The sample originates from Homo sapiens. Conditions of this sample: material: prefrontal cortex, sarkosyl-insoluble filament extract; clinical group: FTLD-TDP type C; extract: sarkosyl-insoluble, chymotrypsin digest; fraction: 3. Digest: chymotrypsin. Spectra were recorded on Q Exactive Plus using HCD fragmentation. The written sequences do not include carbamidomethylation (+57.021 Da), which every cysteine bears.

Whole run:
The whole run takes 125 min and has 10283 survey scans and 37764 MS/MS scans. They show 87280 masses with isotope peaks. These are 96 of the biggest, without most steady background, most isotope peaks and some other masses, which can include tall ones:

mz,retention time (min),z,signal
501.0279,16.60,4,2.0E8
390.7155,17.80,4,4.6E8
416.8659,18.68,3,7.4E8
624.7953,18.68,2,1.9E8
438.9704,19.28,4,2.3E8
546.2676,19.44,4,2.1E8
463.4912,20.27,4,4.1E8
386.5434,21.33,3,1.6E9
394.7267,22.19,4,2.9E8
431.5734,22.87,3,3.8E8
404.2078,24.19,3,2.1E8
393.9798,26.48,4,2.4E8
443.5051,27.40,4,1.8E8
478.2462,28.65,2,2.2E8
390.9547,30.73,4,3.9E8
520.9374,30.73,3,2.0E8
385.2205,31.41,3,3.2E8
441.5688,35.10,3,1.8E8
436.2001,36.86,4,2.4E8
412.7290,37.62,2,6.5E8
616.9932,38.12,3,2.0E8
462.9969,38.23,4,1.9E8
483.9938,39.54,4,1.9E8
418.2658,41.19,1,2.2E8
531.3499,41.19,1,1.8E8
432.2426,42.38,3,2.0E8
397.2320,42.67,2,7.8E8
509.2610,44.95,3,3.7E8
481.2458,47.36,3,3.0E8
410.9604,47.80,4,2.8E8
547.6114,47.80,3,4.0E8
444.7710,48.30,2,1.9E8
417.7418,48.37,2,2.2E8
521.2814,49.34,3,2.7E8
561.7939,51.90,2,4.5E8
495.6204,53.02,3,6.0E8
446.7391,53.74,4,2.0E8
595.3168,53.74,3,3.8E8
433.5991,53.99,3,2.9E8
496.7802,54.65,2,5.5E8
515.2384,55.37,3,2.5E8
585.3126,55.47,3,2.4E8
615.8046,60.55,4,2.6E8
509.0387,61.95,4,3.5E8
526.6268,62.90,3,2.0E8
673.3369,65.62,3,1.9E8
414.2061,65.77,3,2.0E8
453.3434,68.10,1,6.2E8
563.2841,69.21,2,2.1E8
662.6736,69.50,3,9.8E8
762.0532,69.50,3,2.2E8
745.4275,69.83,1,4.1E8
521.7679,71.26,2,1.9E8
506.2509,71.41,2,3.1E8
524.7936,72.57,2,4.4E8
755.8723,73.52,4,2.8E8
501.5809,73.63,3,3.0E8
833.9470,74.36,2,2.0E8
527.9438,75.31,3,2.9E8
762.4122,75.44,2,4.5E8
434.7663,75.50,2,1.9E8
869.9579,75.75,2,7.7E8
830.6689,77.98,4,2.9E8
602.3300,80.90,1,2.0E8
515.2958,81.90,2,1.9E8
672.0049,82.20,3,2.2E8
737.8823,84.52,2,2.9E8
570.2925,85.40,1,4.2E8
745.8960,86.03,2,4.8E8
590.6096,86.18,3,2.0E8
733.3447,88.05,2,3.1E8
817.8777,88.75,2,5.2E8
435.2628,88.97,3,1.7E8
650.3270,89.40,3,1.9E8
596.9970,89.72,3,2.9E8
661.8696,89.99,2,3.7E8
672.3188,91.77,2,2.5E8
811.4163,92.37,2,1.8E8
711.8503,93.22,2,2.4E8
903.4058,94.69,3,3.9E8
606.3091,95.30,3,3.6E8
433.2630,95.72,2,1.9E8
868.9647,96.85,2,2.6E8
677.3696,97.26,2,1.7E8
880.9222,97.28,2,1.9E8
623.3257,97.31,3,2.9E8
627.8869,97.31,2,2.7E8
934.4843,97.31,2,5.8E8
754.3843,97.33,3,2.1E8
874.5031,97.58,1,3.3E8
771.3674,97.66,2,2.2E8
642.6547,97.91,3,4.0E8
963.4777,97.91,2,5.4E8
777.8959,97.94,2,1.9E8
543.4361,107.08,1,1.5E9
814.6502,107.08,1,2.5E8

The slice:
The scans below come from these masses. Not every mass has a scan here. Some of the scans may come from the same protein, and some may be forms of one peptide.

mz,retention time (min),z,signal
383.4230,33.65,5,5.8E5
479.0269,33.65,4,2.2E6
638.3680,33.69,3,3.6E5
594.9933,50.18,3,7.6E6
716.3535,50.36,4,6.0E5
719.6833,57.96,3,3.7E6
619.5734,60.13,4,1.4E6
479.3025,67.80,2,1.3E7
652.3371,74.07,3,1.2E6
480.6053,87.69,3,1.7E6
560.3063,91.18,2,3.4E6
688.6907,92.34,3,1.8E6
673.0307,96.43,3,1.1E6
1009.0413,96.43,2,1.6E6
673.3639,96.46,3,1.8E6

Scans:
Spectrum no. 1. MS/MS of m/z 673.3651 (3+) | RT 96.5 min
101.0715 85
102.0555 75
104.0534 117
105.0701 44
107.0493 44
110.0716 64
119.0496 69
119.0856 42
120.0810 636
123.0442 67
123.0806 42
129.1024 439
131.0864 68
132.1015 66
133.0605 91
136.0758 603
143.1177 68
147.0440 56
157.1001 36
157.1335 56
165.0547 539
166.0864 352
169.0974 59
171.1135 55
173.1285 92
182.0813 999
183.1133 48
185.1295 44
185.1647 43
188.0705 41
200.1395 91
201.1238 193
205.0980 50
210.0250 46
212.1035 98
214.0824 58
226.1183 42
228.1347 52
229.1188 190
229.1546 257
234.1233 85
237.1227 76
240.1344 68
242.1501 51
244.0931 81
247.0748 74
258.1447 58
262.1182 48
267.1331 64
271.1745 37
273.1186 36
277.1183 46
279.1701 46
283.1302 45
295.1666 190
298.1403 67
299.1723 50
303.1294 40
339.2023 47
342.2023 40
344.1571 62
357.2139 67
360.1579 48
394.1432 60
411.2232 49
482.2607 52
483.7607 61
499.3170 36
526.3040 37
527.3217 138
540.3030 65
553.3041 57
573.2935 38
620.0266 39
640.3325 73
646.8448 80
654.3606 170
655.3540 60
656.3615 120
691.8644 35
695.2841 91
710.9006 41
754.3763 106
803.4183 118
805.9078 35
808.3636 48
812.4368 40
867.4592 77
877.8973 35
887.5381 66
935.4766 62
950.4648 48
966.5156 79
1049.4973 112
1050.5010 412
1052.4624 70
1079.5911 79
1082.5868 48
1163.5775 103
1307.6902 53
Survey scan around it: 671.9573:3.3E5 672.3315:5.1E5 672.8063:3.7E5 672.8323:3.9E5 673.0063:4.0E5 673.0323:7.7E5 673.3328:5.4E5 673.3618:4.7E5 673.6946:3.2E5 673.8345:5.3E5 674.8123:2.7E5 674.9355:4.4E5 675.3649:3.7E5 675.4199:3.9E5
Likeliest peptide: LDIPNPRYLGPAISSGAIY with an M+1 precursor, fairly confident, 90%
From: Citron Rho-interacting kinase (CIT, O14578)
Peak annotations:
  136.0758 imm. Y
  182.0813 y1
  201.1238 a2
  226.1183 GPA internal
  229.1188 b2
  242.1501 GAI internal
  295.1666 y2
  303.1294 SSGA internal
  339.2023 LGPA internal
  342.2023 b3
  553.3041 b5
  654.3606 b12^2
  710.9006 b13^2
  935.4766 y10
  1082.5868 b9
  1307.6902 b12

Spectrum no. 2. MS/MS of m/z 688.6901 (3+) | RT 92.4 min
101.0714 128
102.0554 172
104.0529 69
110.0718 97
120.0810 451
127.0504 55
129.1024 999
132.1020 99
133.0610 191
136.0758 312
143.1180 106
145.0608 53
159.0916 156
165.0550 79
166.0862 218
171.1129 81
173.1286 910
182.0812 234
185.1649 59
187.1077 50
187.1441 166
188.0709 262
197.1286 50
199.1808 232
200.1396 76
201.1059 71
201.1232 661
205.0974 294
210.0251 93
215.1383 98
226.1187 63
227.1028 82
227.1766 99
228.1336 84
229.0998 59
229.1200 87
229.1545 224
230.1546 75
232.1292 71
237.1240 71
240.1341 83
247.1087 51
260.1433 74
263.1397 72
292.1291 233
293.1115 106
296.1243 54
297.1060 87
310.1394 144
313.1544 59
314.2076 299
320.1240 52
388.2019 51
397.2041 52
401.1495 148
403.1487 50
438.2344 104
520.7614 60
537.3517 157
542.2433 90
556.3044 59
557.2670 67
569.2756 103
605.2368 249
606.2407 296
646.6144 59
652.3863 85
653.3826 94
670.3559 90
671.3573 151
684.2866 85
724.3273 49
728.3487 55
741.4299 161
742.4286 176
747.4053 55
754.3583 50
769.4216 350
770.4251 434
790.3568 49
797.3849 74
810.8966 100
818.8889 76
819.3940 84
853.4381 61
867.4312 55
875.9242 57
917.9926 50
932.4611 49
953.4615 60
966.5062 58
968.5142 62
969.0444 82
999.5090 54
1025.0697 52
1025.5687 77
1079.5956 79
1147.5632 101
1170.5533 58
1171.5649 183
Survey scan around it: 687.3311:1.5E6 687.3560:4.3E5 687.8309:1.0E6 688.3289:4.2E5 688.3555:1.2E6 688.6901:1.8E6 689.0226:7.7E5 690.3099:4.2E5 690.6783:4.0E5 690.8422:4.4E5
Likeliest peptide: SILIGTNKFYEIDMKQY with an M+1 precursor, confident, 98%
From: Citron Rho-interacting kinase (CIT, O14578)
Peak annotations:
  101.0714 imm. Q
  102.0554 imm. E
  104.0529 imm. M
  120.0810 imm. F
  136.0758 imm. Y
  173.1286 a2
  182.0812 y1
  201.1232 b2
  292.1291 y2-18
  293.1115 y2-17
  310.1394 y2
  314.2076 b3
  388.2019 MKQ internal
  438.2344 y3
  569.2756 y4
  797.3849 y6
  818.8889 y13^2
  819.3940 y13^2+i

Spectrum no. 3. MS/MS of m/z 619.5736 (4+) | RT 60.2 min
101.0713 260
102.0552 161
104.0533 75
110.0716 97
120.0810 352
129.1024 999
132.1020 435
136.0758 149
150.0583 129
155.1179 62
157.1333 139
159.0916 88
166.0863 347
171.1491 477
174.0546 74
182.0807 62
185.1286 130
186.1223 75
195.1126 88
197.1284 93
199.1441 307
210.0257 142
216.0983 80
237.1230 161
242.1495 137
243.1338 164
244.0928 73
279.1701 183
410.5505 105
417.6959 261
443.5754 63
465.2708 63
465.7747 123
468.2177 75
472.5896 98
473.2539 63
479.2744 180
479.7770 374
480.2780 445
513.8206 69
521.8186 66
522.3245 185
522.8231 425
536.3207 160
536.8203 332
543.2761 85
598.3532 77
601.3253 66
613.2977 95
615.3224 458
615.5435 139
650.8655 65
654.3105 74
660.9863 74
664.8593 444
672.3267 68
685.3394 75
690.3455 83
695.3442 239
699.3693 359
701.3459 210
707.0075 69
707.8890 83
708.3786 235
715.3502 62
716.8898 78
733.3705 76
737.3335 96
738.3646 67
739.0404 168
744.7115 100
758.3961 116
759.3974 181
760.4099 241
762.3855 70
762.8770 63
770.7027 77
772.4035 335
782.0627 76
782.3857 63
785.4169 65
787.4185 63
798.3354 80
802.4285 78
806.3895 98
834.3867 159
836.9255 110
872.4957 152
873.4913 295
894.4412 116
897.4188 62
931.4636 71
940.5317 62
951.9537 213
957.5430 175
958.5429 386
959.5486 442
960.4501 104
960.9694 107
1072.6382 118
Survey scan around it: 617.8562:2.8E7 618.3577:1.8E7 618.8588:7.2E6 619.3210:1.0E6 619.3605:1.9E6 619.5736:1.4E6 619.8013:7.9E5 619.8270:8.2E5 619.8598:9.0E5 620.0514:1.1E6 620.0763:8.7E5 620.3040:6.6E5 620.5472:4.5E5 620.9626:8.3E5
Likeliest peptide: KRSLEQARMEVSQEDDKALQL with an M+1 precursor, confident, 99%
From: Citron Rho-interacting kinase (CIT, O14578)
Peak annotations:
  101.0713 imm. Q
  102.0552 imm. E
  104.0533 imm. M
  132.1020 y1
  242.1495 y2-18
  243.1338 y2-17
  410.5505 b10^3
  443.5754 b11^3
  472.5896 b12^3
  615.3224 b10^2
  664.8593 b11^2
  699.3693 b12-18^2
  701.3459 b18^3
  708.3786 b12^2
  739.0404 b19^3
  772.4035 b13^2
  785.4169 y7-17
  802.4285 y7
  836.9255 b14^2
  894.4412 b15^2
  931.4636 y8
  951.9537 b16^2

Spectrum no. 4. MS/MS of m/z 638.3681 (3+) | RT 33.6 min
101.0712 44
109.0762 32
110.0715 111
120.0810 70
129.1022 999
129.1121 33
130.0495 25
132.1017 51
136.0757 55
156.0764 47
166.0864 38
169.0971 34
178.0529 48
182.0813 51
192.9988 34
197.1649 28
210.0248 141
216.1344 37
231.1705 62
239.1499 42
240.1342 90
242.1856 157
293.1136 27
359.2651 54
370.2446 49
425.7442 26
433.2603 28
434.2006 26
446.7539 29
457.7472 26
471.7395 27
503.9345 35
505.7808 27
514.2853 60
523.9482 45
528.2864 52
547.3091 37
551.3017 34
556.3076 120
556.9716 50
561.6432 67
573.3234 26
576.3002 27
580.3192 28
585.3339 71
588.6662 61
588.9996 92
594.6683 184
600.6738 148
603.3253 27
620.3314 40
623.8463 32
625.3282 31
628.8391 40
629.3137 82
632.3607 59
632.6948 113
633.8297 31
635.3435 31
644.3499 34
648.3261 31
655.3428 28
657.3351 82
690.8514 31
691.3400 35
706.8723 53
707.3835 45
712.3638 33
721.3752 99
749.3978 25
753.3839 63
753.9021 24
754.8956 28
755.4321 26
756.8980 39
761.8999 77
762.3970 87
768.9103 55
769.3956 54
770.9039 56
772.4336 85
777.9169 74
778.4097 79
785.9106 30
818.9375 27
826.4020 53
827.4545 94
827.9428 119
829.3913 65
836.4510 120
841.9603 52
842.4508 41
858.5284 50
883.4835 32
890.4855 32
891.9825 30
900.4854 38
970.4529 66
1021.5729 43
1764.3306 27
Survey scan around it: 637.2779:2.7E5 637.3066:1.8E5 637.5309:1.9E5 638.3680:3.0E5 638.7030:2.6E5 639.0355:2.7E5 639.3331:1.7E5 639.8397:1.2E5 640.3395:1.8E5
Likeliest peptide: LKQKEQHYEEKIKVL, confident, 99%
From: Citron Rho-interacting kinase (CIT, O14578)
Peak annotations:
  101.0712 imm. Q
  110.0715 imm. H
  132.1017 y1
  136.0757 imm. Y
  231.1705 y2
  242.1856 b2
  359.2651 y3
  370.2446 b3
  446.7539 b7^2
  528.2864 b8^2
  600.6738 y14^3
  632.3607 precursor-18^3
  632.6948 precursor-17^3
  635.3435 y10-17^2
  648.3261 b10-18^2
  657.3351 b10^2
  712.3638 b11-18^2
  721.3752 b11^2
  755.4321 b6
  768.9103 b12-18^2
  769.3956 b12-17^2
  772.4336 y12^2
  777.9169 b12^2
  827.4545 y13-18^2
  827.9428 y13-17^2
  836.4510 y13^2
  841.9603 b13^2
  858.5284 y7
  891.9825 y14-17^2

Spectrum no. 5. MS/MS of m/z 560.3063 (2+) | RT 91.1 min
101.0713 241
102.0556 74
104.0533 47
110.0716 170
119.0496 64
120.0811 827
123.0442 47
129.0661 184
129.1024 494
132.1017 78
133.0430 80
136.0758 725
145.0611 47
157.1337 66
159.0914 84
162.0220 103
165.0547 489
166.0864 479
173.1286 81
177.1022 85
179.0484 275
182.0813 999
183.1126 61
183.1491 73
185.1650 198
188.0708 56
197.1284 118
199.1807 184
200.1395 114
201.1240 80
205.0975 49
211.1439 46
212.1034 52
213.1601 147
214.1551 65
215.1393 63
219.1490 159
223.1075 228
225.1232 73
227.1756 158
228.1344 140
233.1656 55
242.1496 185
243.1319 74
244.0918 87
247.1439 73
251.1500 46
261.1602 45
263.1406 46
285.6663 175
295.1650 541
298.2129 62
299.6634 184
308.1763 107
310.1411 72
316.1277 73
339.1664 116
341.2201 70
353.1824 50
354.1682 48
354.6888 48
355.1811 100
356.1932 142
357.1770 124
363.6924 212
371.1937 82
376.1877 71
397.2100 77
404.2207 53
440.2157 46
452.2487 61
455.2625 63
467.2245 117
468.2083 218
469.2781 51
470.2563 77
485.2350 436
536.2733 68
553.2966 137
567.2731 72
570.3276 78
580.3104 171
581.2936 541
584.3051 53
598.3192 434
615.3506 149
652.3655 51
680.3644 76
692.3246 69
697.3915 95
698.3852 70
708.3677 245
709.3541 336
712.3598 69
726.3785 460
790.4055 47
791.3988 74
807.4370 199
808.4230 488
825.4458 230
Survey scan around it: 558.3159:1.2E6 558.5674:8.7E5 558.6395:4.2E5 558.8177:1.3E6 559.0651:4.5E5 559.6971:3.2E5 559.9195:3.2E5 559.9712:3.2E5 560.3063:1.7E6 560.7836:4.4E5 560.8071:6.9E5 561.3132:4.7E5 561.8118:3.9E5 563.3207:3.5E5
Likeliest peptide: QLENIQVLY, confident, 99%
From: Citron Rho-interacting kinase (CIT, O14578)
Peak annotations:
  101.0713 a1
  102.0556 imm. E
  136.0758 imm. Y
  182.0813 y1
  185.1650 VL-28 internal
  200.1395 NI-28 internal
  213.1601 VL internal
  214.1551 a2
  215.1393 LE-28 internal
  225.1232 b2-17
  228.1344 NI internal
  242.1496 b2
  243.1319 LE internal
  244.0918 EN internal
  295.1650 y2
  339.1664 LEN-18 internal
  341.2201 IQV internal
  353.1824 b3-18
  354.1682 b3-17
  356.1932 NIQ internal
  357.1770 LEN internal
  371.1937 b3
  455.2625 NIQV internal
  467.2245 b4-18
  468.2083 b4-17
  485.2350 b4
  570.3276 a5
  580.3104 b5-18
  581.2936 b5-17
  598.3192 b5
  698.3852 a6
  708.3677 b6-18
  709.3541 b6-17
  726.3785 b6
  807.4370 b7-18
  808.4230 b7-17
  825.4458 b7

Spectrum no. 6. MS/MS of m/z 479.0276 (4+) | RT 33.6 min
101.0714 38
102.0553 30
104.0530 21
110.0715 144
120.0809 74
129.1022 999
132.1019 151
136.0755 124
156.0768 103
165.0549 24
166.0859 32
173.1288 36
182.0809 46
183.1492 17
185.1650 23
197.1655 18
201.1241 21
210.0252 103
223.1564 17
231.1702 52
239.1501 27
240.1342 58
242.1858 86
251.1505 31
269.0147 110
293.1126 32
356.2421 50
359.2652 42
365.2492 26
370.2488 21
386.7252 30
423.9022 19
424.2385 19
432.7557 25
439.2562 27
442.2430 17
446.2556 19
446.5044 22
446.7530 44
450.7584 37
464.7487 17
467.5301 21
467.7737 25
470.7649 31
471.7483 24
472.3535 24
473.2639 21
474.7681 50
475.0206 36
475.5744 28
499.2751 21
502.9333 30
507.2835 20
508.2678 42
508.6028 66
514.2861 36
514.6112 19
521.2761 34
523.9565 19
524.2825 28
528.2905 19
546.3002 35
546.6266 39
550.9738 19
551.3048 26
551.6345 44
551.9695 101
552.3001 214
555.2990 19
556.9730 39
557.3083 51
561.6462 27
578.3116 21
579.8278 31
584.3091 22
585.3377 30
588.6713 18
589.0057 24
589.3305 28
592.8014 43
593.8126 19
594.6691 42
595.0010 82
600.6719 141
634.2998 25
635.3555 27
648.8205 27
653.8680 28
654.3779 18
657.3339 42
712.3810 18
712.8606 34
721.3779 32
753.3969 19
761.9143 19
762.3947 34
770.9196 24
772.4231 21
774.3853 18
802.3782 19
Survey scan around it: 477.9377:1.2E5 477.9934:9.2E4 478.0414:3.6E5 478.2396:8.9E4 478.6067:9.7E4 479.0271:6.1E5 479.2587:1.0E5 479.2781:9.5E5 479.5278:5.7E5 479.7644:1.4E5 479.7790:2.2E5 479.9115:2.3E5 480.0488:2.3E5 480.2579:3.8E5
Same neutral mass as scan 4, at another charge and at about the same time. The peaks in common include scan 4's b8^2, b10^2, b11^2, y1, y2, y3, y12^2 and y14^3.
Likeliest peptide: LKQKEQHYEEKIKVL, confident, 99%
From: Citron Rho-interacting kinase (CIT, O14578)
Peak annotations:
  101.0714 imm. Q
  102.0553 imm. E
  110.0715 imm. H
  132.1019 y1
  136.0755 imm. Y
  231.1702 y2
  242.1858 b2
  356.2421 y6-18^2
  359.2652 y3
  365.2492 y6^2
  370.2488 b3
  446.7530 b7^2
  450.7584 y14^4
  472.3535 y4
  474.7681 precursor-17^4
  475.0206 precursor-17^4+i
  528.2905 b8^2
  561.6462 b13^3
  579.8278 y9^2
  592.8014 b9^2
  594.6691 b14^3
  595.0010 b14^3+i
  600.6719 y14^3
  635.3555 y10-17^2
  648.8205 b10-17^2
  657.3339 b10^2
  712.3810 b11-18^2
  712.8606 b11-17^2
  721.3779 b11^2
  772.4231 y12^2

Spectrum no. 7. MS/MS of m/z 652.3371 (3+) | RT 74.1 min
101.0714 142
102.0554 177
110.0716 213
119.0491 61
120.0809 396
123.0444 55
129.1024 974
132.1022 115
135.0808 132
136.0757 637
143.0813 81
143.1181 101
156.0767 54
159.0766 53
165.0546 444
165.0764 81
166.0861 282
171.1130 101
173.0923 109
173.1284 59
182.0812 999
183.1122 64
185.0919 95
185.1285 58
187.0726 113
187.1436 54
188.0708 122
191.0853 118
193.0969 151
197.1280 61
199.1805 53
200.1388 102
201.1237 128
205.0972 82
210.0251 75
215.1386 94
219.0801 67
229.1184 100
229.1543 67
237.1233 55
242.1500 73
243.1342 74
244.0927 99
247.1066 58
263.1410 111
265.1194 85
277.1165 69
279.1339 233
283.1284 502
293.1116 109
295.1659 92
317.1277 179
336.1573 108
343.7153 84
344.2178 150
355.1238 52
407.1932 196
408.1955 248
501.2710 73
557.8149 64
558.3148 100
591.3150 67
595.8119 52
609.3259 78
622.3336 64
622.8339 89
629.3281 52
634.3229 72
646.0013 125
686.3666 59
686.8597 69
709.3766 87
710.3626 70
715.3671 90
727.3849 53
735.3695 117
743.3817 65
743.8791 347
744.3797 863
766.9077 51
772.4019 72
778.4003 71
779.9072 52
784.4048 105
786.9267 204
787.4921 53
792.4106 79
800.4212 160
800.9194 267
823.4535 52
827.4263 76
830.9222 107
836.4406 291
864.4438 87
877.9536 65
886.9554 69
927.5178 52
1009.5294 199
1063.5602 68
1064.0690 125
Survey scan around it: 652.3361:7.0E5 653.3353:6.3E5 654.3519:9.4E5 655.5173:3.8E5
Likeliest peptide: KASETQRSLLEQDLATY with an M+2 precursor, confident, 98%
From: Citron Rho-interacting kinase (CIT, O14578)
Peak annotations:
  101.0714 imm. Q
  102.0554 imm. E
  136.0757 imm. Y
  182.0812 y1
  183.1122 b2-17
  200.1388 b2
  265.1194 y2-18
  283.1284 y2
  336.1573 y3-18
  501.2710 b9^2
  557.8149 b10^2
  558.3148 b10^2+i
  622.3336 b11^2
  622.8339 b11^2+i
  686.3666 b12^2
  710.3626 y12-17^2
  735.3695 b13-17^2
  743.8791 b13^2
  744.3797 b13^2+i
  800.4212 b14^2
  800.9194 b14^2+i
  827.4263 b15-17^2
  877.9536 b16-17^2

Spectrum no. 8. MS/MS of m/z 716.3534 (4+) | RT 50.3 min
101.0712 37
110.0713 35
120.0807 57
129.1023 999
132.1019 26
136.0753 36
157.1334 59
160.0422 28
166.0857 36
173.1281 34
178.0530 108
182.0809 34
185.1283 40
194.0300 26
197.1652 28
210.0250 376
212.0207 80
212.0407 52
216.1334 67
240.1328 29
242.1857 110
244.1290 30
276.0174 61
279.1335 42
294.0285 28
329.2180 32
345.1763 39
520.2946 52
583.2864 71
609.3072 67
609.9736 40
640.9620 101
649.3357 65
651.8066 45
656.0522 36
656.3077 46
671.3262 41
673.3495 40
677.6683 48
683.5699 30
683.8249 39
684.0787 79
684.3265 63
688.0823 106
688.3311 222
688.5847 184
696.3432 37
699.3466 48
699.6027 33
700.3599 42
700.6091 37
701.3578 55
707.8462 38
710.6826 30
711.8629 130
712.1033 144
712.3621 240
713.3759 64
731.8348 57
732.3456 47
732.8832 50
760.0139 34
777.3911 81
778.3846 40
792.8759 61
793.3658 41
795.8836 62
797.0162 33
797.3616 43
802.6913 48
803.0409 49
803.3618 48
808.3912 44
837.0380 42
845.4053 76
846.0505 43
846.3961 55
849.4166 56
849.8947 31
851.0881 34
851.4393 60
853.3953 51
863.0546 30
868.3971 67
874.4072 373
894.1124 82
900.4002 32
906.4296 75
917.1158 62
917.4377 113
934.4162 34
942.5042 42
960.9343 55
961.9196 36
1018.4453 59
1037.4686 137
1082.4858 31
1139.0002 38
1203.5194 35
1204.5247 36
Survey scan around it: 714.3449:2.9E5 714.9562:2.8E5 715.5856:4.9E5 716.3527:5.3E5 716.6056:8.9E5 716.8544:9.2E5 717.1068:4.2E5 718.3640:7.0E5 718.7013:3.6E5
Likeliest peptide: IKSKELQDSQDKCHKMEQEMTRL, confident, 99%
From: Citron Rho-interacting kinase (CIT, O14578)
Peak annotations:
  101.0712 imm. Q
  110.0713 imm. H
  132.1019 y1
  242.1857 b2
  329.2180 b3
  345.1763 SKE internal
  520.2946 y4
  583.2864 y9^2
  609.3072 b15^3
  640.9620 y15^3
  649.3357 y5
  651.8066 y10^2
  688.0823 y22^4
  688.3311 y22^4+i
  688.5847 y22^4+2i
  711.8629 precursor-18^4
  712.1033 precursor-17^4
  731.8348 y11^2
  777.3911 y6
  795.8836 y12^2
  802.6913 y19^3
  845.4053 y20^3
  849.4166 b14^2
  853.3953 y13^2
  874.4072 y21^3
  906.4296 y7
  917.1158 y22^3
  917.4377 y14^2
  960.9343 y15^2
  1018.4453 y16^2
  1037.4686 y8
  1082.4858 y17^2

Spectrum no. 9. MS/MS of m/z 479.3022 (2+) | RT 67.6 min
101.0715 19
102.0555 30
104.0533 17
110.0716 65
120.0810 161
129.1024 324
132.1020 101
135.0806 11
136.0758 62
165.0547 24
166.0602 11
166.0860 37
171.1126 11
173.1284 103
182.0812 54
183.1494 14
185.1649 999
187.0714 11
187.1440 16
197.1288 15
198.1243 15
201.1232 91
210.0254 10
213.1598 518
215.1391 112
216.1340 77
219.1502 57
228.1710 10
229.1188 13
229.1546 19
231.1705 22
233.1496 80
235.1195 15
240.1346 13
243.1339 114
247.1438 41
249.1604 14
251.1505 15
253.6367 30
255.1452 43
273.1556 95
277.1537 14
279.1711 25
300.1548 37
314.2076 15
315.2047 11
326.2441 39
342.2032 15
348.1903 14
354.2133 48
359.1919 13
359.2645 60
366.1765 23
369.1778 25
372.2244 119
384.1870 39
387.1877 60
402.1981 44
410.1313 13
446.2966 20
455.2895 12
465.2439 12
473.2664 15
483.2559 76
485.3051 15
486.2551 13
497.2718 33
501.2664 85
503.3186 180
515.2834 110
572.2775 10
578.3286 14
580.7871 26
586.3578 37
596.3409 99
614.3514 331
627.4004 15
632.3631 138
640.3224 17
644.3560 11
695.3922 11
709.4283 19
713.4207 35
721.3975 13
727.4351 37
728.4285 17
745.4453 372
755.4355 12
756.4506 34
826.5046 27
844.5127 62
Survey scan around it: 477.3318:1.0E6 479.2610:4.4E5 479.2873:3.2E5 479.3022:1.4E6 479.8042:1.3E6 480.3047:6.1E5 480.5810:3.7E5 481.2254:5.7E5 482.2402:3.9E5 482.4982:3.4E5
Likeliest peptide: IVLEGSKVL, confident, 99%
From: Citron Rho-interacting kinase (CIT, O14578)
Peak annotations:
  102.0555 imm. E
  132.1020 y1
  185.1649 a2
  187.0714 EG internal
  198.1243 SK-18 internal
  213.1598 b2
  215.1391 y4-17^2
  216.1340 SK internal
  228.1710 KV internal
  231.1705 y2
  243.1339 LE internal
  255.1452 GSK-18 internal
  273.1556 GSK internal
  300.1548 LEG internal
  315.2047 SKV internal
  326.2441 b3
  342.2032 VLE internal
  359.2645 y3
  372.2244 GSKV internal
  387.1877 LEGS internal
  402.1981 EGSK internal
  446.2966 y4
  455.2895 b4
  485.3051 y5-18
  503.3186 y5
  614.3514 y6-18
  632.3631 y6
  709.4283 b7-18
  727.4351 b7
  745.4453 y7
  826.5046 b8
  844.5127 y8

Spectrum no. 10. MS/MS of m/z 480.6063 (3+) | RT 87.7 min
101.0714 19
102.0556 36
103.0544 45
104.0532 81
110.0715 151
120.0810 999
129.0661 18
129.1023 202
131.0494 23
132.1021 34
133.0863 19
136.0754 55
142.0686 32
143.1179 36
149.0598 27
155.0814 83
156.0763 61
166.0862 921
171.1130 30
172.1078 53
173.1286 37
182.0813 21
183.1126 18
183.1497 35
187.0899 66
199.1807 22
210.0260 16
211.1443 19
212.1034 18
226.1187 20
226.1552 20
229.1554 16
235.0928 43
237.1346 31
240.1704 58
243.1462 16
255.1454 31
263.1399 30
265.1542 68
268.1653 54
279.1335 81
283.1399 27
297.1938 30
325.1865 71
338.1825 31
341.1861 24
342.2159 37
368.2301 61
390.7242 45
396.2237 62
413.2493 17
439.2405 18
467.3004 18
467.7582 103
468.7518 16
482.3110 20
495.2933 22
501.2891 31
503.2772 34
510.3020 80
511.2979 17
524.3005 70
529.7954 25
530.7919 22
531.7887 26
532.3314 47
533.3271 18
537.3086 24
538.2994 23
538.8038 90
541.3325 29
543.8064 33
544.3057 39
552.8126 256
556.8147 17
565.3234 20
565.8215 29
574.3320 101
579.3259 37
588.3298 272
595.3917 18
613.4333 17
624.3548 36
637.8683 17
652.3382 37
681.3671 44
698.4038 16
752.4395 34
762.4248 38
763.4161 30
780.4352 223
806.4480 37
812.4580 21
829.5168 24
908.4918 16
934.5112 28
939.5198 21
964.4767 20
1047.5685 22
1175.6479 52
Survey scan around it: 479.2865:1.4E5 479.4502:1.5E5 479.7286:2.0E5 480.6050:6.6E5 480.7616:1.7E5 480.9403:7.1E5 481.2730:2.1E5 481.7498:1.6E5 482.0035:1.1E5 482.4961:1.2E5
Likeliest peptide: KNSLTHVPGIGAVF, confident, 99%
From: Citron Rho-interacting kinase (CIT, O14578)
Peak annotations:
  101.0714 GA-28 internal
  110.0715 imm. H
  120.0810 imm. F
  129.0661 GA internal
  143.1179 GI-28 internal
  155.0814 PG internal
  166.0862 y1
  171.1130 GI internal
  226.1187 b2-17
  237.1346 HV internal
  243.1462 b2
  265.1542 y2
  268.1653 PGI internal
  325.1865 PGIG internal
  338.1825 THV internal
  341.1861 b6^2
  390.7242 b7^2
  396.2237 PGIGA internal
  467.7582 b9^2
  495.2933 PGIGAV internal
  524.3005 b10^2
  543.8064 b11-18^2
  544.3057 b5
  552.8126 b11^2
  579.3259 b12-18^2
  588.3298 b12^2
  637.8683 b13^2
  681.3671 b6
  752.4395 a7
  762.4248 b7-18
  763.4161 b7-17
  780.4352 b7
  934.5112 b9
  1175.6479 b12

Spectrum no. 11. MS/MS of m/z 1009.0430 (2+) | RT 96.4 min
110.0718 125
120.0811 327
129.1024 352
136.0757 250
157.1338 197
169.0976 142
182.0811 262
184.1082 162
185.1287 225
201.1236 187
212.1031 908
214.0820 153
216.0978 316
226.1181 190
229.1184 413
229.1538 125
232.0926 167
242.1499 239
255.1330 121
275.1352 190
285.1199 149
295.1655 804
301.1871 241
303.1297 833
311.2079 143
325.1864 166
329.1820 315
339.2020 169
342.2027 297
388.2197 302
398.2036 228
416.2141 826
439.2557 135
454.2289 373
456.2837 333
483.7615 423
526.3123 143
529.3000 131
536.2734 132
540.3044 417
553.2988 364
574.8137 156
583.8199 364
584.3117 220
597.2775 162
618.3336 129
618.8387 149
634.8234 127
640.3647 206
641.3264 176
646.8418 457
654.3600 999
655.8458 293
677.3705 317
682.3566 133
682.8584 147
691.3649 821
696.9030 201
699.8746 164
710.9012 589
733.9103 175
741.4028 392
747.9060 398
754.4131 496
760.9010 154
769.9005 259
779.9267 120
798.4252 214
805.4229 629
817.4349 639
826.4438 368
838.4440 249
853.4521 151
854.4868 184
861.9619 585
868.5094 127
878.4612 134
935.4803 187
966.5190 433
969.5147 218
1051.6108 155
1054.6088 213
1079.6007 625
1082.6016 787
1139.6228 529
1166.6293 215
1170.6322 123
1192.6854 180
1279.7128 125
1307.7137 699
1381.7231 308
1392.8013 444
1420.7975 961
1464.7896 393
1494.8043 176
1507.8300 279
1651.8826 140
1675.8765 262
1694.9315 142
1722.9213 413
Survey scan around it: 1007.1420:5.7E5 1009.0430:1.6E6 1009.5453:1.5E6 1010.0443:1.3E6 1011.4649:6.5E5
Likeliest peptide: LDIPNPRYLGPAISSGAIY, confident, 99%
From: Citron Rho-interacting kinase (CIT, O14578)
Peak annotations:
  136.0757 imm. Y
  182.0811 y1
  201.1236 a2
  214.0820 SSG-18 internal
  216.0978 SGA internal
  226.1181 GPA internal
  229.1184 b2
  232.0926 SSG internal
  242.1499 GAI internal
  295.1655 y2
  303.1297 SSGA internal
  325.1864 IPN internal
  329.1820 SGAI internal
  339.2020 LGPA internal
  342.2027 b3
  439.2557 b4
  536.2734 b5-17
  553.2988 b5
  618.8387 b11^2
  654.3600 b12^2
  710.9012 b13^2
  741.4028 PNPRYL internal
  754.4131 b14^2
  817.4349 b16-18^2
  826.4438 b16^2
  838.4440 y16^2
  853.4521 b17-17^2
  861.9619 b17^2
  878.4612 y9
  935.4803 y10
  969.5147 b8
  1054.6088 a9
  1082.6016 b9
  1139.6228 b10
  1279.7128 a12
  1307.7137 b12
  1392.8013 a13
  1420.7975 b13
  1464.7896 y14
  1507.8300 b14
  1651.8826 b16
  1675.8765 y16
  1694.9315 a17
  1722.9213 b17

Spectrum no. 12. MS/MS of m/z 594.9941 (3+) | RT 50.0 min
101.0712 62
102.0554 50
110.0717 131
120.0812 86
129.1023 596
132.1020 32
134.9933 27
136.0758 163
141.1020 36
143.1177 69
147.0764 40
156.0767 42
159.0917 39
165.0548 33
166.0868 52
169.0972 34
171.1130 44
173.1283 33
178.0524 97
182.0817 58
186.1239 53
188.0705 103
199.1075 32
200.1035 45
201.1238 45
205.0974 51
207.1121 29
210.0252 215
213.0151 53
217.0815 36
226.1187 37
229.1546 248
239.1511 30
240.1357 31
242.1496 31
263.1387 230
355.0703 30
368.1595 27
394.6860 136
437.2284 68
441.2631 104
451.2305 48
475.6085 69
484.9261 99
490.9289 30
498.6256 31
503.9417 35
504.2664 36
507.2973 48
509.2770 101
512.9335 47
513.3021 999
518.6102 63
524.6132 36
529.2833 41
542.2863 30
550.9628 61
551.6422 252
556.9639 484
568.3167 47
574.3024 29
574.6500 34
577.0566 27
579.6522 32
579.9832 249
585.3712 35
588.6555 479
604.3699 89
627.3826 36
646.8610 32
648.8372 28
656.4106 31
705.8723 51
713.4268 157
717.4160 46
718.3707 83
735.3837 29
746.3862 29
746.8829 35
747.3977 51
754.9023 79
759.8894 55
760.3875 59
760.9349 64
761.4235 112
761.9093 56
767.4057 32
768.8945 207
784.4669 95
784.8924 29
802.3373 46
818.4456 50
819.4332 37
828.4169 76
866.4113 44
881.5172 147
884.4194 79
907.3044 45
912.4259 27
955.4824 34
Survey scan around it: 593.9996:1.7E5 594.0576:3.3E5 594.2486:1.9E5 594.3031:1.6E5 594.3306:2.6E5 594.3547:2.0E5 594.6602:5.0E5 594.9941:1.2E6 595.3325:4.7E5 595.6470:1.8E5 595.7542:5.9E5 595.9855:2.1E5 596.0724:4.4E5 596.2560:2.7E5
Likeliest peptide: EDSSRGRLPAGAVRTPL with an M+1 precursor, confident, 99%
From: Citron Rho-interacting kinase (CIT, O14578)
Peak annotations:
  102.0554 a1
  132.1020 y1
  200.1035 AGA internal
  217.0815 a2
  226.1187 PAG internal
  229.1546 y2
  394.6860 b7^2
  441.2631 y9^2
  451.2305 b8^2
  513.3021 y15^3
  551.6422 y16^3
  585.3712 y5
  588.6555 precursor-18^3
  604.3699 y12^2
  648.8372 b13^2
  656.4106 y6
  713.4268 y7
  717.4160 y14-17^2
  718.3707 b14-17^2
  760.9349 y15-17^2
  768.8945 b15-17^2
  784.4669 y8
  818.4456 y16-17^2
  881.5172 y9
  884.4194 b8-17

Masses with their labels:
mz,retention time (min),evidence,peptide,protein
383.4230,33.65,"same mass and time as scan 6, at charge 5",LKQKEQHYEEKIKVL,CIT
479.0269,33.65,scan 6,LKQKEQHYEEKIKVL,CIT
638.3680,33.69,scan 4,LKQKEQHYEEKIKVL,CIT
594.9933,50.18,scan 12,EDSSRGRLPAGAVRTPL with an M+1 precursor,CIT
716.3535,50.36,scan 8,IKSKELQDSQDKCHKMEQEMTRL,CIT
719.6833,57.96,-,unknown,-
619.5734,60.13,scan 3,KRSLEQARMEVSQEDDKALQL with an M+1 precursor,CIT
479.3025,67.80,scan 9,IVLEGSKVL,CIT
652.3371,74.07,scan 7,KASETQRSLLEQDLATY with an M+2 precursor,CIT
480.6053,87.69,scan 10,KNSLTHVPGIGAVF,CIT
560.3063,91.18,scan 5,QLENIQVLY,CIT
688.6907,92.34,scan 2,SILIGTNKFYEIDMKQY with an M+1 precursor,CIT
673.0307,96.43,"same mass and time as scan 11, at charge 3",LDIPNPRYLGPAISSGAIY,CIT
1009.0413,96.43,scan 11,LDIPNPRYLGPAISSGAIY,CIT
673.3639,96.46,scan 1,LDIPNPRYLGPAISSGAIY with an M+1 precursor,CIT

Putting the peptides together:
- Scans 1, 2, 3, 4, 5, 6, 7, 8, 9, 10, 11 and 12: 10 peptides of Citron Rho-interacting kinase (CIT, O14578). These scans cover residues 453-475, 494-510, 518-538, 714-728, 1197-1205, 1468-1476, 1620-1633, 1743-1759, 1866-1884 and 1999-2015 of its 2027 residues.